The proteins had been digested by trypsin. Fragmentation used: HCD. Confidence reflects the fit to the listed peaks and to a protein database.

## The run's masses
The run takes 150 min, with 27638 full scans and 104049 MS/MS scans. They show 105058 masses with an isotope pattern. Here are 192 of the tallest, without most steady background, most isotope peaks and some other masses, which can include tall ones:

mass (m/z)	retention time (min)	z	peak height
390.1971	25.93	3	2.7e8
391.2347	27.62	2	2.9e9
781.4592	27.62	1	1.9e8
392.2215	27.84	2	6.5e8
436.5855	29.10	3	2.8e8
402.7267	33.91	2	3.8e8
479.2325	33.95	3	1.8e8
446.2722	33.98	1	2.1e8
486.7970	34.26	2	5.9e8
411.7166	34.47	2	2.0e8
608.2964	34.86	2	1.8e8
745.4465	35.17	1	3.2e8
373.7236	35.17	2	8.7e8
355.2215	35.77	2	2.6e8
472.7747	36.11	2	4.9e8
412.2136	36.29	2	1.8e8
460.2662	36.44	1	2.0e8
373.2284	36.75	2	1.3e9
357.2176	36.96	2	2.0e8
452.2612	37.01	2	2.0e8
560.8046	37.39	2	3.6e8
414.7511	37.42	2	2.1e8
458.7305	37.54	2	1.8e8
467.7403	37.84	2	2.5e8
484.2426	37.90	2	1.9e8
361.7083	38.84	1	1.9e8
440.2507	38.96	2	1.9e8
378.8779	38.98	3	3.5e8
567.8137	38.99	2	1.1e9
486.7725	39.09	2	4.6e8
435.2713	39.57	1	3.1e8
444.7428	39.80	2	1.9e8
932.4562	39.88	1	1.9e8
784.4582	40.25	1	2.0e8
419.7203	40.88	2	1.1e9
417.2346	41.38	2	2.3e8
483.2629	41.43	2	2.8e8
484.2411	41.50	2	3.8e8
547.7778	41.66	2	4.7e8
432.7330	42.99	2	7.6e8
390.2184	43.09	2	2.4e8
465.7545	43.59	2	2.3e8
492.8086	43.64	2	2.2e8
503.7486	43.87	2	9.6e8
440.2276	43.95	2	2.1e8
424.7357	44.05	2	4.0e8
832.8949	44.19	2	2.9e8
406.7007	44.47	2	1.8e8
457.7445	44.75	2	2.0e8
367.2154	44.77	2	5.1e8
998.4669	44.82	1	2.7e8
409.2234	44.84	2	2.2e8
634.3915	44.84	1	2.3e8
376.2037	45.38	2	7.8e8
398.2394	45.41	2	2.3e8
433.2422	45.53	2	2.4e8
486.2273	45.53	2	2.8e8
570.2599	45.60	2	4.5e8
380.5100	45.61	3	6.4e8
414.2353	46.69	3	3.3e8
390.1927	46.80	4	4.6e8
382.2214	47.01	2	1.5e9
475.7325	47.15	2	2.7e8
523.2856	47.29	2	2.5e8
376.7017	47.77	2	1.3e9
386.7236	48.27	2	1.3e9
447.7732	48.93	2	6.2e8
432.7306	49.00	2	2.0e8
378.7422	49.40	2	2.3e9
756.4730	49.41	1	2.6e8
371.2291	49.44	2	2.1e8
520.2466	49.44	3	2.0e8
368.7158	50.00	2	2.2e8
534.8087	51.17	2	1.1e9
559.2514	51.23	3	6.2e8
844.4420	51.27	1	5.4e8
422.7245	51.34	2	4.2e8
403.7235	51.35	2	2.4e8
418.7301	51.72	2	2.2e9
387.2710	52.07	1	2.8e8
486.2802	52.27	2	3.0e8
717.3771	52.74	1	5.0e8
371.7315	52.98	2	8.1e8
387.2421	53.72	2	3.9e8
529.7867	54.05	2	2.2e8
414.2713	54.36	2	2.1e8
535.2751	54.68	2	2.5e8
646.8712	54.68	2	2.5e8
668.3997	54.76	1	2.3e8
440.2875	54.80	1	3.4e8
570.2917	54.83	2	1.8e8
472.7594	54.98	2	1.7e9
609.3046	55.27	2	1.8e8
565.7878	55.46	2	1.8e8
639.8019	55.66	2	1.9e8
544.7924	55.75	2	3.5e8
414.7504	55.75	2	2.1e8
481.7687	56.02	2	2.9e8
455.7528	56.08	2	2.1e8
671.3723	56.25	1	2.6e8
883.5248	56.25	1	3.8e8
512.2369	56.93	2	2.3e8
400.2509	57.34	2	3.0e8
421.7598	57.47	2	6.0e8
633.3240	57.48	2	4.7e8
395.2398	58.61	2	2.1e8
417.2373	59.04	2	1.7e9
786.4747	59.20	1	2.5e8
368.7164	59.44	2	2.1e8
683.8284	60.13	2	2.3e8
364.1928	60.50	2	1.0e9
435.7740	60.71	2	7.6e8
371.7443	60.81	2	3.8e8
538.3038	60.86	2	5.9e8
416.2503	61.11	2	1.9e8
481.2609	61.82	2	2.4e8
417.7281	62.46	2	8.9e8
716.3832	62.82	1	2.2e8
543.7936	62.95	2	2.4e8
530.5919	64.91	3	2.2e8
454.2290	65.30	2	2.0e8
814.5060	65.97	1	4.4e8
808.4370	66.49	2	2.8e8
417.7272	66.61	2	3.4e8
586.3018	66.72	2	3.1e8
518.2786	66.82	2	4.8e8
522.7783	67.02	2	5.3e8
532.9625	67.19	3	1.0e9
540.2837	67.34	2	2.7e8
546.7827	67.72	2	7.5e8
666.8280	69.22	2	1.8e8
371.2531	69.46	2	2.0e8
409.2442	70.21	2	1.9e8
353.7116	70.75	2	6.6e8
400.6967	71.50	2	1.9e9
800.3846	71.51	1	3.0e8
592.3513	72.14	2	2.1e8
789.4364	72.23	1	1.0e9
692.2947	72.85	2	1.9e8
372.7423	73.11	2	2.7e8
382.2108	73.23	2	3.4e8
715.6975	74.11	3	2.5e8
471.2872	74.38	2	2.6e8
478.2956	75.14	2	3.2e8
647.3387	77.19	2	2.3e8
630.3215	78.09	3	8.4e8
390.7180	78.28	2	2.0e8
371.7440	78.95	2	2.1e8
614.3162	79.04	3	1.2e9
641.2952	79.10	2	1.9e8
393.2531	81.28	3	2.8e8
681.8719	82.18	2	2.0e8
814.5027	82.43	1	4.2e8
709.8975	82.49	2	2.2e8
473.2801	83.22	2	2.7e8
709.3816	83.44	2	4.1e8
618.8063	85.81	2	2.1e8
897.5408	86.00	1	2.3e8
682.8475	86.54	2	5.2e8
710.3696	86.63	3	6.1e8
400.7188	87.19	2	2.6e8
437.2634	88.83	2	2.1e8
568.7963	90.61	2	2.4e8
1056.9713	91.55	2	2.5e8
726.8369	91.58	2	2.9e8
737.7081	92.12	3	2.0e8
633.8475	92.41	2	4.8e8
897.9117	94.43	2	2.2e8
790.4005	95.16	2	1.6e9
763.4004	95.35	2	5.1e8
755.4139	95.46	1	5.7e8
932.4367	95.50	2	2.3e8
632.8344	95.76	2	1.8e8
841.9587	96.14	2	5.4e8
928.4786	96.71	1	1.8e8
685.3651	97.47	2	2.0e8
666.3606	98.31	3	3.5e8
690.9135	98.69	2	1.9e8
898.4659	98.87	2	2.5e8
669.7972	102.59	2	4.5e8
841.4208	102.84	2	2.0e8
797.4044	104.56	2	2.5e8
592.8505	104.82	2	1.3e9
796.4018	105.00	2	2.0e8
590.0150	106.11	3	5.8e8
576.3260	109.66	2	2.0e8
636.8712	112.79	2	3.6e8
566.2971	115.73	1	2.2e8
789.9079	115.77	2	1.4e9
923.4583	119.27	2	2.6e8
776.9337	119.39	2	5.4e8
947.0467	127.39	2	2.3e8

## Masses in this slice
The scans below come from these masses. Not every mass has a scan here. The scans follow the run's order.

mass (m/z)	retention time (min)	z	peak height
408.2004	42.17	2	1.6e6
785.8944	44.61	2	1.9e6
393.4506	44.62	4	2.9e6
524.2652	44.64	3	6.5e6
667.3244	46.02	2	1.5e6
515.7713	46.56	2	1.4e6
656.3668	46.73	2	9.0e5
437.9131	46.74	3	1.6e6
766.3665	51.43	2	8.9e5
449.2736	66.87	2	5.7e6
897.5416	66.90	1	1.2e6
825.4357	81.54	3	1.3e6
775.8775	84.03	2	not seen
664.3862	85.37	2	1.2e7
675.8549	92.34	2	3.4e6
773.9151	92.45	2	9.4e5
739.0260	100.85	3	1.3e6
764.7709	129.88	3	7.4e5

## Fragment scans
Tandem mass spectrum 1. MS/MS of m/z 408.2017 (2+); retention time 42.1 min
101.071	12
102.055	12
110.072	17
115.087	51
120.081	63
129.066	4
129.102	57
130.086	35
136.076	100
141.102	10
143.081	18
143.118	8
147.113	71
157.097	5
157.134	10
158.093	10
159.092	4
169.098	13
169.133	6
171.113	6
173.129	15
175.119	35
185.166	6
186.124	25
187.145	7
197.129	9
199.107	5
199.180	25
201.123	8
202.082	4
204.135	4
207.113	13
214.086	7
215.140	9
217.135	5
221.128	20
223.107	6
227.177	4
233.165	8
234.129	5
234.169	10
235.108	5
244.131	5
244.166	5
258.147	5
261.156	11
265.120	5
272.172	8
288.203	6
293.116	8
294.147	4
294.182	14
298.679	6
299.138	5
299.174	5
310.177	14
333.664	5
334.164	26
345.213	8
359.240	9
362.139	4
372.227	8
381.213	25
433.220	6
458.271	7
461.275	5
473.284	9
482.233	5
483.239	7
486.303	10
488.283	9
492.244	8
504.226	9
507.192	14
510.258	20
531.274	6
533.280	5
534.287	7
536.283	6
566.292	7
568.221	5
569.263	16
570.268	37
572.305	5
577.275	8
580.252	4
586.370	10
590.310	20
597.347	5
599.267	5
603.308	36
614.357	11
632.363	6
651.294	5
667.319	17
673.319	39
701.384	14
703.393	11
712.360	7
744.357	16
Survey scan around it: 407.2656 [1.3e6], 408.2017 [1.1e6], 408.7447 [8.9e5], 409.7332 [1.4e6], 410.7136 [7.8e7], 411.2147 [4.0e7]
Fragment ions: 147.11: y1 | 294.18: y2 | 381.21: y3 | 510.26: y4 | 673.32: y5 | 744.36: y6 | 143.08: b2 | 129.10: y1-H2O | 130.09: y1-NH3 | 492.24: y4-H2O | 115.09: a2 | 102.06: imm(E) | 120.08: imm(F) | 136.08: imm(Y)
Peptide: AAYESFK - 99%

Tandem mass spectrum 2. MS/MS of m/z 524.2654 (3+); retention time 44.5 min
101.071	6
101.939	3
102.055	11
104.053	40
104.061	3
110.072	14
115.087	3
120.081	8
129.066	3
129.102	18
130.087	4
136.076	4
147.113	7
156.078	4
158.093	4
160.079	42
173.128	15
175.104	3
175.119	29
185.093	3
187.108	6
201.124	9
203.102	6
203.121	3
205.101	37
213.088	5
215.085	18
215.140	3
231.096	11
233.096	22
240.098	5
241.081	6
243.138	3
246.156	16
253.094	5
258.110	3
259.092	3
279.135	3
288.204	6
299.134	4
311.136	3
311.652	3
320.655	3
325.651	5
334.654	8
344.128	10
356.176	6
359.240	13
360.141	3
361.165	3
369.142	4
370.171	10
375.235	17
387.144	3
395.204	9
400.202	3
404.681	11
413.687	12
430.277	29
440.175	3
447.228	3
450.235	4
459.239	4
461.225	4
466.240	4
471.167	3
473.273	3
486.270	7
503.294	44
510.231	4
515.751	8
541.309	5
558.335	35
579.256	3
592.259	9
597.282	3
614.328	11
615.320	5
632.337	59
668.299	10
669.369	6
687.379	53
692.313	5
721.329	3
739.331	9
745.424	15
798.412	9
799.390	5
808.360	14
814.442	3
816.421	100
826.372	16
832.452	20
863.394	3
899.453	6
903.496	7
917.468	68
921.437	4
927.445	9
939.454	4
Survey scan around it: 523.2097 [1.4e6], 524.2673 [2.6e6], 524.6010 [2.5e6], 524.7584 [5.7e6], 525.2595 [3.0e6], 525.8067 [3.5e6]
Fragment ions: 175.12: y1 | 288.20: y2 | 375.24: y3 | 503.29: y4 | 632.34: y5 | 745.42: y6 | 832.45: y7 | 903.50: y8 | 395.20: b3 | 510.23: b4 | 299.13: b5++ | 668.30: b6 | 334.65: b6++ | 739.33: b7 | 370.17: b7++ | 826.37: b8 | 413.69: b8++ | 939.45: b9 | 158.09: y1-NH3 | 486.27: y4-NH3 | 614.33: y5-H2O | 814.44: y7-H2O | 579.26: b5-H2O | 325.65: b6-H2O++ | 721.33: b7-H2O | 361.17: b7-H2O++ | 808.36: b8-H2O | 404.68: b8-H2O++ | 921.44: b9-H2O | 461.23: b9-H2O++ | 101.07: imm(Q) | 102.06: imm(E) | 110.07: imm(H)
Peptide: KEHDSAASLEQSLR - 99%

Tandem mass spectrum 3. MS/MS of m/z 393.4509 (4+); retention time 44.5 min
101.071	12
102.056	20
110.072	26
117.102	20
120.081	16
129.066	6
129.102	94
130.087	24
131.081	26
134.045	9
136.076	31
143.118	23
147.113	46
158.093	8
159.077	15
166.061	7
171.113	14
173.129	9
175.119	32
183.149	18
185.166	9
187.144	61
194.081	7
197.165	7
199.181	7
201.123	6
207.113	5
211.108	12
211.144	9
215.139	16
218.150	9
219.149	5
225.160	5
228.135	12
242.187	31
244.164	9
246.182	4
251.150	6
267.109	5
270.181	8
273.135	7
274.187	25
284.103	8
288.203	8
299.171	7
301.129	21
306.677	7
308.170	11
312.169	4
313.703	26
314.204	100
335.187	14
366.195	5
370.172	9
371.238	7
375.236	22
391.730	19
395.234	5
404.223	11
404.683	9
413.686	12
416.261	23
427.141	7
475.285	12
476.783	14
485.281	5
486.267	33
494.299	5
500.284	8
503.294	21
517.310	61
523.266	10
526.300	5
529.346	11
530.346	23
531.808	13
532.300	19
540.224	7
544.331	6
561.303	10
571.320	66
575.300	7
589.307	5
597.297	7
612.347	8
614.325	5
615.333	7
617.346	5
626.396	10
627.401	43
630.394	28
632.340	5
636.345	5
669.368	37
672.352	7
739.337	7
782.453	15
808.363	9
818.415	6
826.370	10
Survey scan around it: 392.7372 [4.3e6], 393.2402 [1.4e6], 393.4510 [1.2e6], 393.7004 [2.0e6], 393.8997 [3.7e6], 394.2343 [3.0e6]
The same neutral mass as scan 2, at another charge and at about the same time. Shared peaks include that scan's b7++, b8, b8++, y1, y2, y3, y4 and y5.
Fragment ions: 175.12: y1 | 288.20: y2 | 375.24: y3 | 503.29: y4 | 632.34: y5 | 739.34: b7 | 370.17: b7++ | 826.37: b8 | 413.69: b8++ | 158.09: y1-NH3 | 485.28: y4-H2O | 486.27: y4-NH3 | 614.33: y5-H2O | 808.36: b8-H2O | 404.68: b8-H2O++ | 101.07: imm(Q) | 102.06: imm(E) | 110.07: imm(H)
Peptide: KEHDSAASLEQSLR - 90%

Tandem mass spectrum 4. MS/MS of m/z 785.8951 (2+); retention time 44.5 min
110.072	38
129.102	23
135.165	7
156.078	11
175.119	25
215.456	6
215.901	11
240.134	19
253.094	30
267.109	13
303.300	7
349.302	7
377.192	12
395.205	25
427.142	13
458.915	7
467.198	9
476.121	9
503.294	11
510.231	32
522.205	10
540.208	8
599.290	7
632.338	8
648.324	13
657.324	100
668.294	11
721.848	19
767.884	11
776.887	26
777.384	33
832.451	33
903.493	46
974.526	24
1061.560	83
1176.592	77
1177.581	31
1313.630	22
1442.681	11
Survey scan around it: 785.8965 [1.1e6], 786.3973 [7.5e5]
The same neutral mass as scan 3, at another charge and at about the same time. Shared peaks include that scan's y1, y4 and y5.
Fragment ions: 175.12: y1 | 503.29: y4 | 632.34: y5 | 832.45: y7 | 903.49: y8 | 974.53: y9 | 1061.56: y10 | 1176.59: y11 | 1313.63: y12 | 657.32: y12++ | 1442.68: y13 | 721.85: y13++ | 395.21: b3 | 510.23: b4 | 668.29: b6 | 648.32: y12-H2O++ | 240.13: b2-H2O | 377.19: b3-H2O | 776.89: p-H2O++ | 777.38: p-NH3++ | 253.09: int. HD | 267.11: int. EH | 110.07: imm(H)
Peptide: KEHDSAASLEQSLR - 99%

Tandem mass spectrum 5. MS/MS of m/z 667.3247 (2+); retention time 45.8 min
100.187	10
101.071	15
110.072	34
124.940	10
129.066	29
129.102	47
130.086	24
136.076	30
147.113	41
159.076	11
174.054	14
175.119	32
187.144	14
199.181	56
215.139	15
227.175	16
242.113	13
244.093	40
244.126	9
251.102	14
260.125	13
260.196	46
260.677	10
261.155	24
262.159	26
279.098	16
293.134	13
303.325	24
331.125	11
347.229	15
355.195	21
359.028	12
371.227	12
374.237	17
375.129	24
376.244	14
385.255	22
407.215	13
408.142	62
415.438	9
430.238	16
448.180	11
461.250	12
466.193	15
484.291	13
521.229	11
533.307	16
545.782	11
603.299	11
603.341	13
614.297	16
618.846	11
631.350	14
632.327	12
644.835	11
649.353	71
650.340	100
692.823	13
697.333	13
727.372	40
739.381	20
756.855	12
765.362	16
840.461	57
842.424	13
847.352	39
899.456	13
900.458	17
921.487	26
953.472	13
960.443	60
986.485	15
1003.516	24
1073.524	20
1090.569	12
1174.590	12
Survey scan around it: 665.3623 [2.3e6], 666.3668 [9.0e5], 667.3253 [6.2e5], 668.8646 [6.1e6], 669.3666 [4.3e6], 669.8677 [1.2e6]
Fragment ions: 147.11: y1 | 260.20: y2 | 347.23: y3 | 484.29: y4 | 727.37: y6 | 840.46: y7 | 1003.52: y8 | 1090.57: y9 | 545.78: y9++ | 603.30: y10++ | 129.07: b2 | 244.09: b3 | 331.13: b4 | 129.10: y1-H2O | 130.09: y1-NH3 | 986.49: y8-NH3 | 1073.52: y9-NH3 | 101.07: a2 | 110.07: imm(H) | 136.08: imm(Y)
Peptide: AGDSYIENHSLK - 99%

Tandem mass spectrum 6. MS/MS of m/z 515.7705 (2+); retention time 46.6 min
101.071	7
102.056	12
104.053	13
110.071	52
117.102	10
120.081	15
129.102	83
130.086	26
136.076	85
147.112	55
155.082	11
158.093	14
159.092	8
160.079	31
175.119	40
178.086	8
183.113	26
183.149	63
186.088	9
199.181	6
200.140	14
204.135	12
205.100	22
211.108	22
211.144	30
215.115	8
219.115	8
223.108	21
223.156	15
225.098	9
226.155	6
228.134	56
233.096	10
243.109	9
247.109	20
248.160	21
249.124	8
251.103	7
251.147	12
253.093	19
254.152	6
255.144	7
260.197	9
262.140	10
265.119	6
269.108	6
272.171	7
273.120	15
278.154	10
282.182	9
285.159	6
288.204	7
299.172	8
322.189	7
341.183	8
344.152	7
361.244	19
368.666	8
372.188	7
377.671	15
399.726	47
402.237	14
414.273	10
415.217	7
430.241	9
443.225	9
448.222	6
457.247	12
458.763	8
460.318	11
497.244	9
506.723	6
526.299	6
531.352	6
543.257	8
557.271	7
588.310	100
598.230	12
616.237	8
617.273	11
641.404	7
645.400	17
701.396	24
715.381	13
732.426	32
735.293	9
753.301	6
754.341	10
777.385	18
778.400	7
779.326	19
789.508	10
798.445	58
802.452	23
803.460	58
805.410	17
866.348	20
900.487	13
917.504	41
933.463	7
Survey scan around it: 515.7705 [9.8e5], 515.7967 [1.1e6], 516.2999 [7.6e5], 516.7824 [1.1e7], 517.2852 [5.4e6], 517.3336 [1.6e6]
Fragment ions: 175.12: y1 | 272.17: y2 | 430.24: y4 | 588.31: y6 | 701.40: y7 | 798.45: y8 | 399.73: y8++ | 233.10: b2 | 443.23: b4 | 158.09: y1-NH3 | 255.14: y2-NH3 | 205.10: a2 | 282.18: int. PIA | 104.05: imm(M)
Peptide: MTPIASSAPR - 99%

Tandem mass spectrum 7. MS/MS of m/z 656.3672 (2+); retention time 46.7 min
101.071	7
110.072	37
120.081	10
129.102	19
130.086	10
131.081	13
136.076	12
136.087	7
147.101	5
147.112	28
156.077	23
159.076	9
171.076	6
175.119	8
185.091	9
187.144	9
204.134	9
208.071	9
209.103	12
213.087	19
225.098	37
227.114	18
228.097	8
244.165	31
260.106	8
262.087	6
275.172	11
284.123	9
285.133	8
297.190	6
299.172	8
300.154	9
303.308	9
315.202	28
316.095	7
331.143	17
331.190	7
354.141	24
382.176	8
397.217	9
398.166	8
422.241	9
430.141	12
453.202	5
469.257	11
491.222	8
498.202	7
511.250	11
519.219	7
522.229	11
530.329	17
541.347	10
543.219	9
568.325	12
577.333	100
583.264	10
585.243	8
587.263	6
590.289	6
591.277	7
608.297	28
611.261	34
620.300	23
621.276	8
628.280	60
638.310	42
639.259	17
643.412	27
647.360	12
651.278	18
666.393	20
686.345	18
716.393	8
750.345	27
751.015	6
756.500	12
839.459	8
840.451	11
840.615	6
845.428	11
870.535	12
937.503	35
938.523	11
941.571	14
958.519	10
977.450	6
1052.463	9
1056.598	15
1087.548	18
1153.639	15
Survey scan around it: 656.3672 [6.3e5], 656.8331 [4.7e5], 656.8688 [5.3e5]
Fragment ions: 147.11: y1 | 315.20: y3 | 530.33: y5 | 643.41: y6 | 756.50: y7 | 870.54: y8 | 941.57: y9 | 1056.60: y10 | 1153.64: y11 | 577.33: y11++ | 159.08: b2 | 129.10: y1-H2O | 130.09: y1-NH3 | 297.19: y3-H2O | 568.33: y11-H2O++ | 131.08: a2 | 647.36: p-H2O++ | 284.12: int. PDA | 299.17: int. ANL | 398.17: int. PDAN | 511.25: int. PDANL
Peptide: GTPDANLISKPAK - 99%

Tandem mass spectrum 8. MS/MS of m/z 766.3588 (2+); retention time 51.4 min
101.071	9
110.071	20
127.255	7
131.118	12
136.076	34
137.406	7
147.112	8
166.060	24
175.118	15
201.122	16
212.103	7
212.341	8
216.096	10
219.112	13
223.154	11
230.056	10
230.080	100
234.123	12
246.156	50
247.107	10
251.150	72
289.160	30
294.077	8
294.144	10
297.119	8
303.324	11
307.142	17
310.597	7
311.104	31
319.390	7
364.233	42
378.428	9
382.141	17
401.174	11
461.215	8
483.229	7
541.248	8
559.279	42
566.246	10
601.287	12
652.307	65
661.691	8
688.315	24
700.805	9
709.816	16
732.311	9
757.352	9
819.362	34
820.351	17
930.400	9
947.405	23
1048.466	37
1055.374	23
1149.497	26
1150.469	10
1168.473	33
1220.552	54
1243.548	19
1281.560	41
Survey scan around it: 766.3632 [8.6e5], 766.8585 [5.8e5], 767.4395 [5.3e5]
Fragment ions: 147.11: y1 | 307.14: y2 | 1168.47: y10 | 1281.56: y11 | 709.82: y12++ | 251.15: b2 | 364.23: b3 | 1150.47: y10-H2O | 700.81: y12-H2O++ | 223.15: a2 | 757.35: p-H2O++ | 110.07: imm(H)
Peptide: IHLLSTSDNEDC[+57.0215]K - 99%

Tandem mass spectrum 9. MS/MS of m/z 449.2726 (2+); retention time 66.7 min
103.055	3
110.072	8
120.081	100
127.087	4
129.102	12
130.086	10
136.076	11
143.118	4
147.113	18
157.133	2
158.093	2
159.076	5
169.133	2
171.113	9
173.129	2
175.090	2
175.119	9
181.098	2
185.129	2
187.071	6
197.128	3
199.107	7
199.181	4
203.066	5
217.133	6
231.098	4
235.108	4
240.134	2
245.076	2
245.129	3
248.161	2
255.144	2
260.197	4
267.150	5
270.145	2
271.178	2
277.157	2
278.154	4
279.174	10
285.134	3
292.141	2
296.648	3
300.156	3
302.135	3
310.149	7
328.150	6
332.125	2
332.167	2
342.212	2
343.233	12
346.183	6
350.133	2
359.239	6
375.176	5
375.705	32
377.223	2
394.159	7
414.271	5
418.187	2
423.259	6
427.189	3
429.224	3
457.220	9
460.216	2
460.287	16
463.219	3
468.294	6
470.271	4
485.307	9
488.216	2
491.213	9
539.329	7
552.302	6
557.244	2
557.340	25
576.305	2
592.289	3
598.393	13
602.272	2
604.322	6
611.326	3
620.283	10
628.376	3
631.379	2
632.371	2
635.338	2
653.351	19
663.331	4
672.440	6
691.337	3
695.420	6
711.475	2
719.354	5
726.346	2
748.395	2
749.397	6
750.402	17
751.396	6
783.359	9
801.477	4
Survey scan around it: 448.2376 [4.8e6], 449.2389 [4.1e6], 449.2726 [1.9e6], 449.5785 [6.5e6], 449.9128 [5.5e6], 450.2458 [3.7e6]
Fragment ions: 147.11: y1 | 343.23: y3 | 414.27: y4 | 485.31: y5 | 598.39: y6 | 711.48: y7 | 187.07: b2 | 300.16: b3 | 129.10: y1-H2O | 130.09: y1-NH3 | 159.08: a2
Peptide: DAIIAAPVK - 90%

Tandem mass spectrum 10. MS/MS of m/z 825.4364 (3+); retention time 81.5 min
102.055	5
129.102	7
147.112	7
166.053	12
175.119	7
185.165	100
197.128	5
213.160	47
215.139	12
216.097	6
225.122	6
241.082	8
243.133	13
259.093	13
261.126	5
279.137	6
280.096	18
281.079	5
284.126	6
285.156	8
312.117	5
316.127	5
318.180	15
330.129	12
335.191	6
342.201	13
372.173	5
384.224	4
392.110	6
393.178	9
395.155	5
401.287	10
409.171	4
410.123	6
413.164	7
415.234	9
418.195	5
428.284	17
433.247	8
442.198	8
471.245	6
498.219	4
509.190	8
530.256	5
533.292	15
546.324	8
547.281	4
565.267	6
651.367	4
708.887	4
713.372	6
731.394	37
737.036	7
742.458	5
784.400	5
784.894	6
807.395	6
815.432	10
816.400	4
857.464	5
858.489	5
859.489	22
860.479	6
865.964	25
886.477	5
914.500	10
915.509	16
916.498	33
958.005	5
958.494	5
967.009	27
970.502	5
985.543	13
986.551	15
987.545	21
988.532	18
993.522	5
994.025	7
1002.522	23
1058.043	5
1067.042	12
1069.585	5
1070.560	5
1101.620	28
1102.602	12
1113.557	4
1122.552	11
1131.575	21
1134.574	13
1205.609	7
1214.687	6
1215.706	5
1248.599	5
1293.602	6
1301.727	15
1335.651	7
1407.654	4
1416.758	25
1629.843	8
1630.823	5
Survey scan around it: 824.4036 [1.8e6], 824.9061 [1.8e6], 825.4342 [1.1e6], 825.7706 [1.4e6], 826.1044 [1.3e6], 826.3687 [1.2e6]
Fragment ions: 147.11: y1 | 335.19: y3 | 533.29: y5 | 731.39: y7 | 859.49: y8 | 988.53: y9 | 1101.62: y10 | 1214.69: y11 | 1301.73: y12 | 651.37: y12++ | 1416.76: y13 | 708.89: y13++ | 1629.84: y15 | 815.43: y15++ | 865.96: y16++ | 916.50: y17++ | 967.01: y18++ | 1002.52: y19++ | 1067.04: y20++ | 1131.58: y21++ | 213.16: b2 | 342.20: b3 | 471.25: b4 | 1070.56: b20++ | 129.10: y1-H2O | 713.37: y7-H2O | 970.50: y9-H2O | 857.46: y16-NH3++ | 958.01: y18-H2O++ | 958.49: y18-NH3++ | 993.52: y19-H2O++ | 994.03: y19-NH3++ | 1058.04: y20-H2O++ | 1122.55: y21-H2O++ | 185.17: a2 | 215.14: int. IE-CO | 216.10: int. TN | 225.12: int. IE-H2O | 241.08: int. EE-H2O | 243.13: int. IE | 259.09: int. EE | 312.12: int. EEA-H2O | 330.13: int. EEA | 418.20: int. TTTN | 102.06: imm(E)
Peptide: VIEEATTTNVDSILEKPTPTSTK - 99%

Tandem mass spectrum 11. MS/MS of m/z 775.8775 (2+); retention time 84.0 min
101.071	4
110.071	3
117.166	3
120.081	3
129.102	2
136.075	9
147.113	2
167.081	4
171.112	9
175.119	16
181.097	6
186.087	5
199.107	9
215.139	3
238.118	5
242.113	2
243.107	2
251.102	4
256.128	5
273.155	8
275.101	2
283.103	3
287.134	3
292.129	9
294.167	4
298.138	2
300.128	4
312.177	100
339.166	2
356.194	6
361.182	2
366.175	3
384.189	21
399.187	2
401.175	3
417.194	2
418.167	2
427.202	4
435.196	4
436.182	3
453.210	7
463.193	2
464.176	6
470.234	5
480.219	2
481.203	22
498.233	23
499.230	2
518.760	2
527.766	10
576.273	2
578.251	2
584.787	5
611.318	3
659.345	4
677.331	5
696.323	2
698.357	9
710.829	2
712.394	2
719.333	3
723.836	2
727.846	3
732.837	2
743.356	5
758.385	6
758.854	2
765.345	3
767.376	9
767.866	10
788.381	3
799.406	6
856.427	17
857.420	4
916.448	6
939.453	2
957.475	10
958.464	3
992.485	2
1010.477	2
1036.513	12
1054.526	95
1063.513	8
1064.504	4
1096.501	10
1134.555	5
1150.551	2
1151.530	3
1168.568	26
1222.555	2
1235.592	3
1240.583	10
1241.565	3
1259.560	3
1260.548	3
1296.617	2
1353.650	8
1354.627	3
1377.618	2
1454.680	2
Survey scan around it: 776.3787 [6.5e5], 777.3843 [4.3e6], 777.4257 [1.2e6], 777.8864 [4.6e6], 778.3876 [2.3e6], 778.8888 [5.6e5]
Fragment ions: 175.12: y1 | 361.18: y3 | 659.35: y6 | 788.38: y7 | 916.45: y8 | 1063.51: y9 | 1134.56: y10 | 1235.59: y11 | 417.19: b4 | 287.13: y2-NH3 | 298.14: b3-H2O | 399.19: b4-H2O | 101.07: imm(Q) | 120.08: imm(F)
Peptide: DSITAFQEGQLGER - 90%

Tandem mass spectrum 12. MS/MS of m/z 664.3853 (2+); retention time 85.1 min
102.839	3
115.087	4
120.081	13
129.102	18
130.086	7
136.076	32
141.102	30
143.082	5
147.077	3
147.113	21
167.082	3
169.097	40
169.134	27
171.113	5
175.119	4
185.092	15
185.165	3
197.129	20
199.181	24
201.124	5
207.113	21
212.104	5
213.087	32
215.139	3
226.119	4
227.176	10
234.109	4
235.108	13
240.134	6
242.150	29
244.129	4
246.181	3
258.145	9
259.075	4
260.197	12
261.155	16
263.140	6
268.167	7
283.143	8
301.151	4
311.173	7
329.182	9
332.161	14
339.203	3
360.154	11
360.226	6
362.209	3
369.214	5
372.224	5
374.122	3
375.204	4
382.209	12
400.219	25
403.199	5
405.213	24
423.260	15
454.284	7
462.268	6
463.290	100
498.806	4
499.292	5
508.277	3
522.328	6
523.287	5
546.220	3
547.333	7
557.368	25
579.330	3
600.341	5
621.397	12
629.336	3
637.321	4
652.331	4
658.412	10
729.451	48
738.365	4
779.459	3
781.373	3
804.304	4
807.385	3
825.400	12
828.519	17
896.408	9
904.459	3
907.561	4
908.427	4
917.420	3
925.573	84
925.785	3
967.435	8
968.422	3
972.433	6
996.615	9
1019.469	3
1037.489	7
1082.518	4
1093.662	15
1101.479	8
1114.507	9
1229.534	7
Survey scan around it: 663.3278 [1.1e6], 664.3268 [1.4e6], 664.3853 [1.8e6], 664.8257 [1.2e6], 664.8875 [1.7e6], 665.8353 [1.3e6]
Fragment ions: 147.11: y1 | 260.20: y2 | 557.37: y5 | 658.41: y6 | 729.45: y7 | 828.52: y8 | 925.57: y9 | 463.29: y9++ | 996.62: y10 | 498.81: y10++ | 1093.66: y11 | 547.33: y11++ | 235.11: b2 | 332.16: b3 | 403.20: b4 | 129.10: y1-H2O | 130.09: y1-NH3 | 907.56: y9-H2O | 454.28: y9-H2O++ | 207.11: a2 | 375.20: a4 | 141.10: int. AP-CO | 167.08: int. PS-H2O | 169.10: int. AP | 169.13: int. PV-CO | 171.11: int. VA | 185.09: int. PS | 197.13: int. PV | 199.18: int. LL-CO | 201.12: int. SL | 227.18: int. LL | 240.13: int. APA | 268.17: int. APV | 339.20: int. APVA | 369.21: int. PVAT | 136.08: imm(Y)
Peptide: YAPAPVATPSLLK - 99%

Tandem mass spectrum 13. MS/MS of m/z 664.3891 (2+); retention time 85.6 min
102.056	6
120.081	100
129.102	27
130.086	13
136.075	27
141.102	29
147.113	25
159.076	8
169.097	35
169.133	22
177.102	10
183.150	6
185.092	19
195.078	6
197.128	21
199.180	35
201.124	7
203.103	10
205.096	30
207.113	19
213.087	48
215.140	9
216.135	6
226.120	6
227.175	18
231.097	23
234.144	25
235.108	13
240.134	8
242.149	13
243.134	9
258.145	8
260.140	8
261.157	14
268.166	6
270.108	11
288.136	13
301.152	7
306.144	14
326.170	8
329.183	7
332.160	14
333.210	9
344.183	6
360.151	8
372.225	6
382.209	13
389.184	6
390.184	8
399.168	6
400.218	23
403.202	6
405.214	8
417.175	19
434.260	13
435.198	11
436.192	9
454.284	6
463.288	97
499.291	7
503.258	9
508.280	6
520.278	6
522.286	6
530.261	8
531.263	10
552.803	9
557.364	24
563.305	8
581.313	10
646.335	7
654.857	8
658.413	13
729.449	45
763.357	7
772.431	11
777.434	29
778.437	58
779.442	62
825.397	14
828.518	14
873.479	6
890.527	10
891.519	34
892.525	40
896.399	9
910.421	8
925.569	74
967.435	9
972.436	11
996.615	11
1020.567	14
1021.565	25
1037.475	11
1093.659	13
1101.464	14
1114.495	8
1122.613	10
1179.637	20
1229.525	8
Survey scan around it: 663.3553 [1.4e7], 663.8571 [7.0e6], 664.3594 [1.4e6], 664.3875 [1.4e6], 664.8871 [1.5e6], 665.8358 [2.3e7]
The same precursor as scan 12. The peaks in common include scan 12's y5, y6, y7, y8, y9, y9++, y10 and y11.
Fragment ions: 147.11: y1 | 557.36: y5 | 658.41: y6 | 729.45: y7 | 828.52: y8 | 925.57: y9 | 463.29: y9++ | 996.62: y10 | 1093.66: y11 | 235.11: b2 | 332.16: b3 | 129.10: y1-H2O | 130.09: y1-NH3 | 454.28: y9-H2O++ | 581.31: b6-H2O | 207.11: a2 | 240.13: int. APA | 268.17: int. APV | 136.08: imm(Y)
Peptide: YAPAPVATPSLLK - 99%

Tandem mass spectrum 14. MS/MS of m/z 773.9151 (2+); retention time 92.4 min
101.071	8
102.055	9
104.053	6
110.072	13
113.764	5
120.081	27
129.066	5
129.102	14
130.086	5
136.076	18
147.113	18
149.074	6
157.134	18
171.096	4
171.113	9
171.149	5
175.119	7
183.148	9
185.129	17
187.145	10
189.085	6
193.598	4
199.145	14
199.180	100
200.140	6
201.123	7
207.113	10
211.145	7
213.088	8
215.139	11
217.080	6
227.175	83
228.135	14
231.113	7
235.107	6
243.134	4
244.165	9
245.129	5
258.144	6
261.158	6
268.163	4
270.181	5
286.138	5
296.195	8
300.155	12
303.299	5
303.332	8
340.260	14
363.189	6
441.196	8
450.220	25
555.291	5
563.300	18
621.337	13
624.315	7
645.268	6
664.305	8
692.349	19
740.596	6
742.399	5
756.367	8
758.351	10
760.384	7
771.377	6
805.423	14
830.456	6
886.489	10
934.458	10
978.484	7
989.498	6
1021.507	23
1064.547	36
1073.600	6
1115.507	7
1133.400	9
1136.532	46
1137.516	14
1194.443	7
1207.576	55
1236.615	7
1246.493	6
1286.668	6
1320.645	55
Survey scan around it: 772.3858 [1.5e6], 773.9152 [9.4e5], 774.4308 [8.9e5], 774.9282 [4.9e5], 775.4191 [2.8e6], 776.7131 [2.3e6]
Fragment ions: 147.11: y1 | 363.19: y3 | 450.22: y4 | 563.30: y5 | 692.35: y6 | 805.42: y7 | 1021.51: y9 | 1136.53: y10 | 1207.58: y11 | 1320.65: y12 | 227.18: b2 | 340.26: b3 | 742.40: b7 | 129.10: y1-H2O | 130.09: y1-NH3 | 258.14: y2-H2O | 199.18: a2 | 157.13: int. LA-CO | 185.13: int. LA | 201.12: int. IS | 215.14: int. EI-CO | 243.13: int. EI | 300.16: int. LAD | 102.06: imm(E)
Peptide: LILADSEIEISSEK - 99%

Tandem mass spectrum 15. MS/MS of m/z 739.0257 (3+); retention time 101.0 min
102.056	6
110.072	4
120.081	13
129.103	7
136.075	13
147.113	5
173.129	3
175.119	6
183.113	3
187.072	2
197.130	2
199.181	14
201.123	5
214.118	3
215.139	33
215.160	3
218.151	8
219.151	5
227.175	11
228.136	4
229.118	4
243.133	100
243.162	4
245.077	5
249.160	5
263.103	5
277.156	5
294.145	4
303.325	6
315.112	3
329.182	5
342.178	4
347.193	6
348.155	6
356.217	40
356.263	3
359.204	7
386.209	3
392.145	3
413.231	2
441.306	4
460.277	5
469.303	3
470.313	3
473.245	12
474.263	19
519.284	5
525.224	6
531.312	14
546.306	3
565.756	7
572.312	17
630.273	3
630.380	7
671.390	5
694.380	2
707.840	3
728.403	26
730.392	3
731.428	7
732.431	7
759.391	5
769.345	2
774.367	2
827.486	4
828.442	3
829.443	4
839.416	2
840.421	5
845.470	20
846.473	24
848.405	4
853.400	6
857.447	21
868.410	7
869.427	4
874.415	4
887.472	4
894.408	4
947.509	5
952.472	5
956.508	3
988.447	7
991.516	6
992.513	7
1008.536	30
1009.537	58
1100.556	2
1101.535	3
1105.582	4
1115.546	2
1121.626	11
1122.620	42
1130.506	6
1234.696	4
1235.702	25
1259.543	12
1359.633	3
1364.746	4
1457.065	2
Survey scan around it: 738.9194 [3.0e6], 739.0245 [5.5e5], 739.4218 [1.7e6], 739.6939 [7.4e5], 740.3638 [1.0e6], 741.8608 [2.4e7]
Fragment ions: 175.12: y1 | 359.20: y3 | 473.25: y4 | 572.31: y5 | 671.39: y6 | 728.40: y7 | 857.45: y8 | 956.51: y9 | 525.22: b4 | 769.35: b6 | 868.41: b7 | 1130.51: b9 | 565.76: b9++ | 1259.54: b10 | 630.27: b10++ | 342.18: y3-NH3 | 840.42: y8-NH3 | 102.06: imm(E) | 110.07: imm(H) | 120.08: imm(F)
Peptide: IC[+57.0215]NHPFVFDEVEGVVNPSR - 99%

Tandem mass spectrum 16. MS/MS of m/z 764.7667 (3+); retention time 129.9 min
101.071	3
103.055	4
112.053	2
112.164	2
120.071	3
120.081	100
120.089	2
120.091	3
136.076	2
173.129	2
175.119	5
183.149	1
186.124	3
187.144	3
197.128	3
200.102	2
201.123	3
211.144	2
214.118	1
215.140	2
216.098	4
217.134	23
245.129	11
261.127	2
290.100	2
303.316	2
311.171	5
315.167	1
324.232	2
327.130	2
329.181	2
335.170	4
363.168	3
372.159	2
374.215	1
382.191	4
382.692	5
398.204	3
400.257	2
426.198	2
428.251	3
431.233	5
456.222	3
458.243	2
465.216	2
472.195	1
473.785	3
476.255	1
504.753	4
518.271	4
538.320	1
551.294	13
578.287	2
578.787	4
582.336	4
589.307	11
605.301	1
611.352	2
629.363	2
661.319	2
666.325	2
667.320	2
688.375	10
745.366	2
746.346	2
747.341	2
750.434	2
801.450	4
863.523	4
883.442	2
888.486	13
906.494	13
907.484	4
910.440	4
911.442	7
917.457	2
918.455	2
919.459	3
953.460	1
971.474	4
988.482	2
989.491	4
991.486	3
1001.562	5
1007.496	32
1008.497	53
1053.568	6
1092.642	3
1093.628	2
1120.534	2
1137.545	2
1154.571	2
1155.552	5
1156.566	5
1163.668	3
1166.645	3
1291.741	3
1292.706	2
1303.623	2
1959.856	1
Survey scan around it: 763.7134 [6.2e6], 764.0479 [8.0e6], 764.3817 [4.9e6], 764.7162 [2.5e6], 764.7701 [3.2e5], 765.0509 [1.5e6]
Fragment ions: 175.12: y1 | 374.22: y4 | 431.23: y5 | 518.27: y6 | 589.31: y7 | 688.38: y8 | 801.45: y9 | 888.49: y10 | 1001.56: y11 | 211.14: b2 | 324.23: b3 | 750.43: b7 | 863.52: b8 | 1092.64: b10 | 1163.67: b11 | 1291.74: b12 | 183.15: a2 | 101.07: imm(Q)
Peptide: LPLPSIELTQAQISLVASGAGAR - 99%

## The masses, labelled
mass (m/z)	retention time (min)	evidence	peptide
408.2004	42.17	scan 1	AAYESFK
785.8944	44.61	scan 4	KEHDSAASLEQSLR
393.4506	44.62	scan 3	KEHDSAASLEQSLR
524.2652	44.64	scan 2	KEHDSAASLEQSLR
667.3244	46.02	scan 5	AGDSYIENHSLK
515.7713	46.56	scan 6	MTPIASSAPR
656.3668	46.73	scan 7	GTPDANLISKPAK
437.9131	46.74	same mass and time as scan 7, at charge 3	GTPDANLISKPAK
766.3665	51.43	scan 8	IHLLSTSDNEDC[+57.0215]K
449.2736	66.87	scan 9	DAIIAAPVK
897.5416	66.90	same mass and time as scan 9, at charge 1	DAIIAAPVK
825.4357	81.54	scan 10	VIEEATTTNVDSILEKPTPTSTK
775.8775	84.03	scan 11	DSITAFQEGQLGER
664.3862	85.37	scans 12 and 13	YAPAPVATPSLLK
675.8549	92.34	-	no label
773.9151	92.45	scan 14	LILADSEIEISSEK
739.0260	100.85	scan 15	IC[+57.0215]NHPFVFDEVEGVVNPSR
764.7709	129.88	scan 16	LPLPSIELTQAQISLVASGAGAR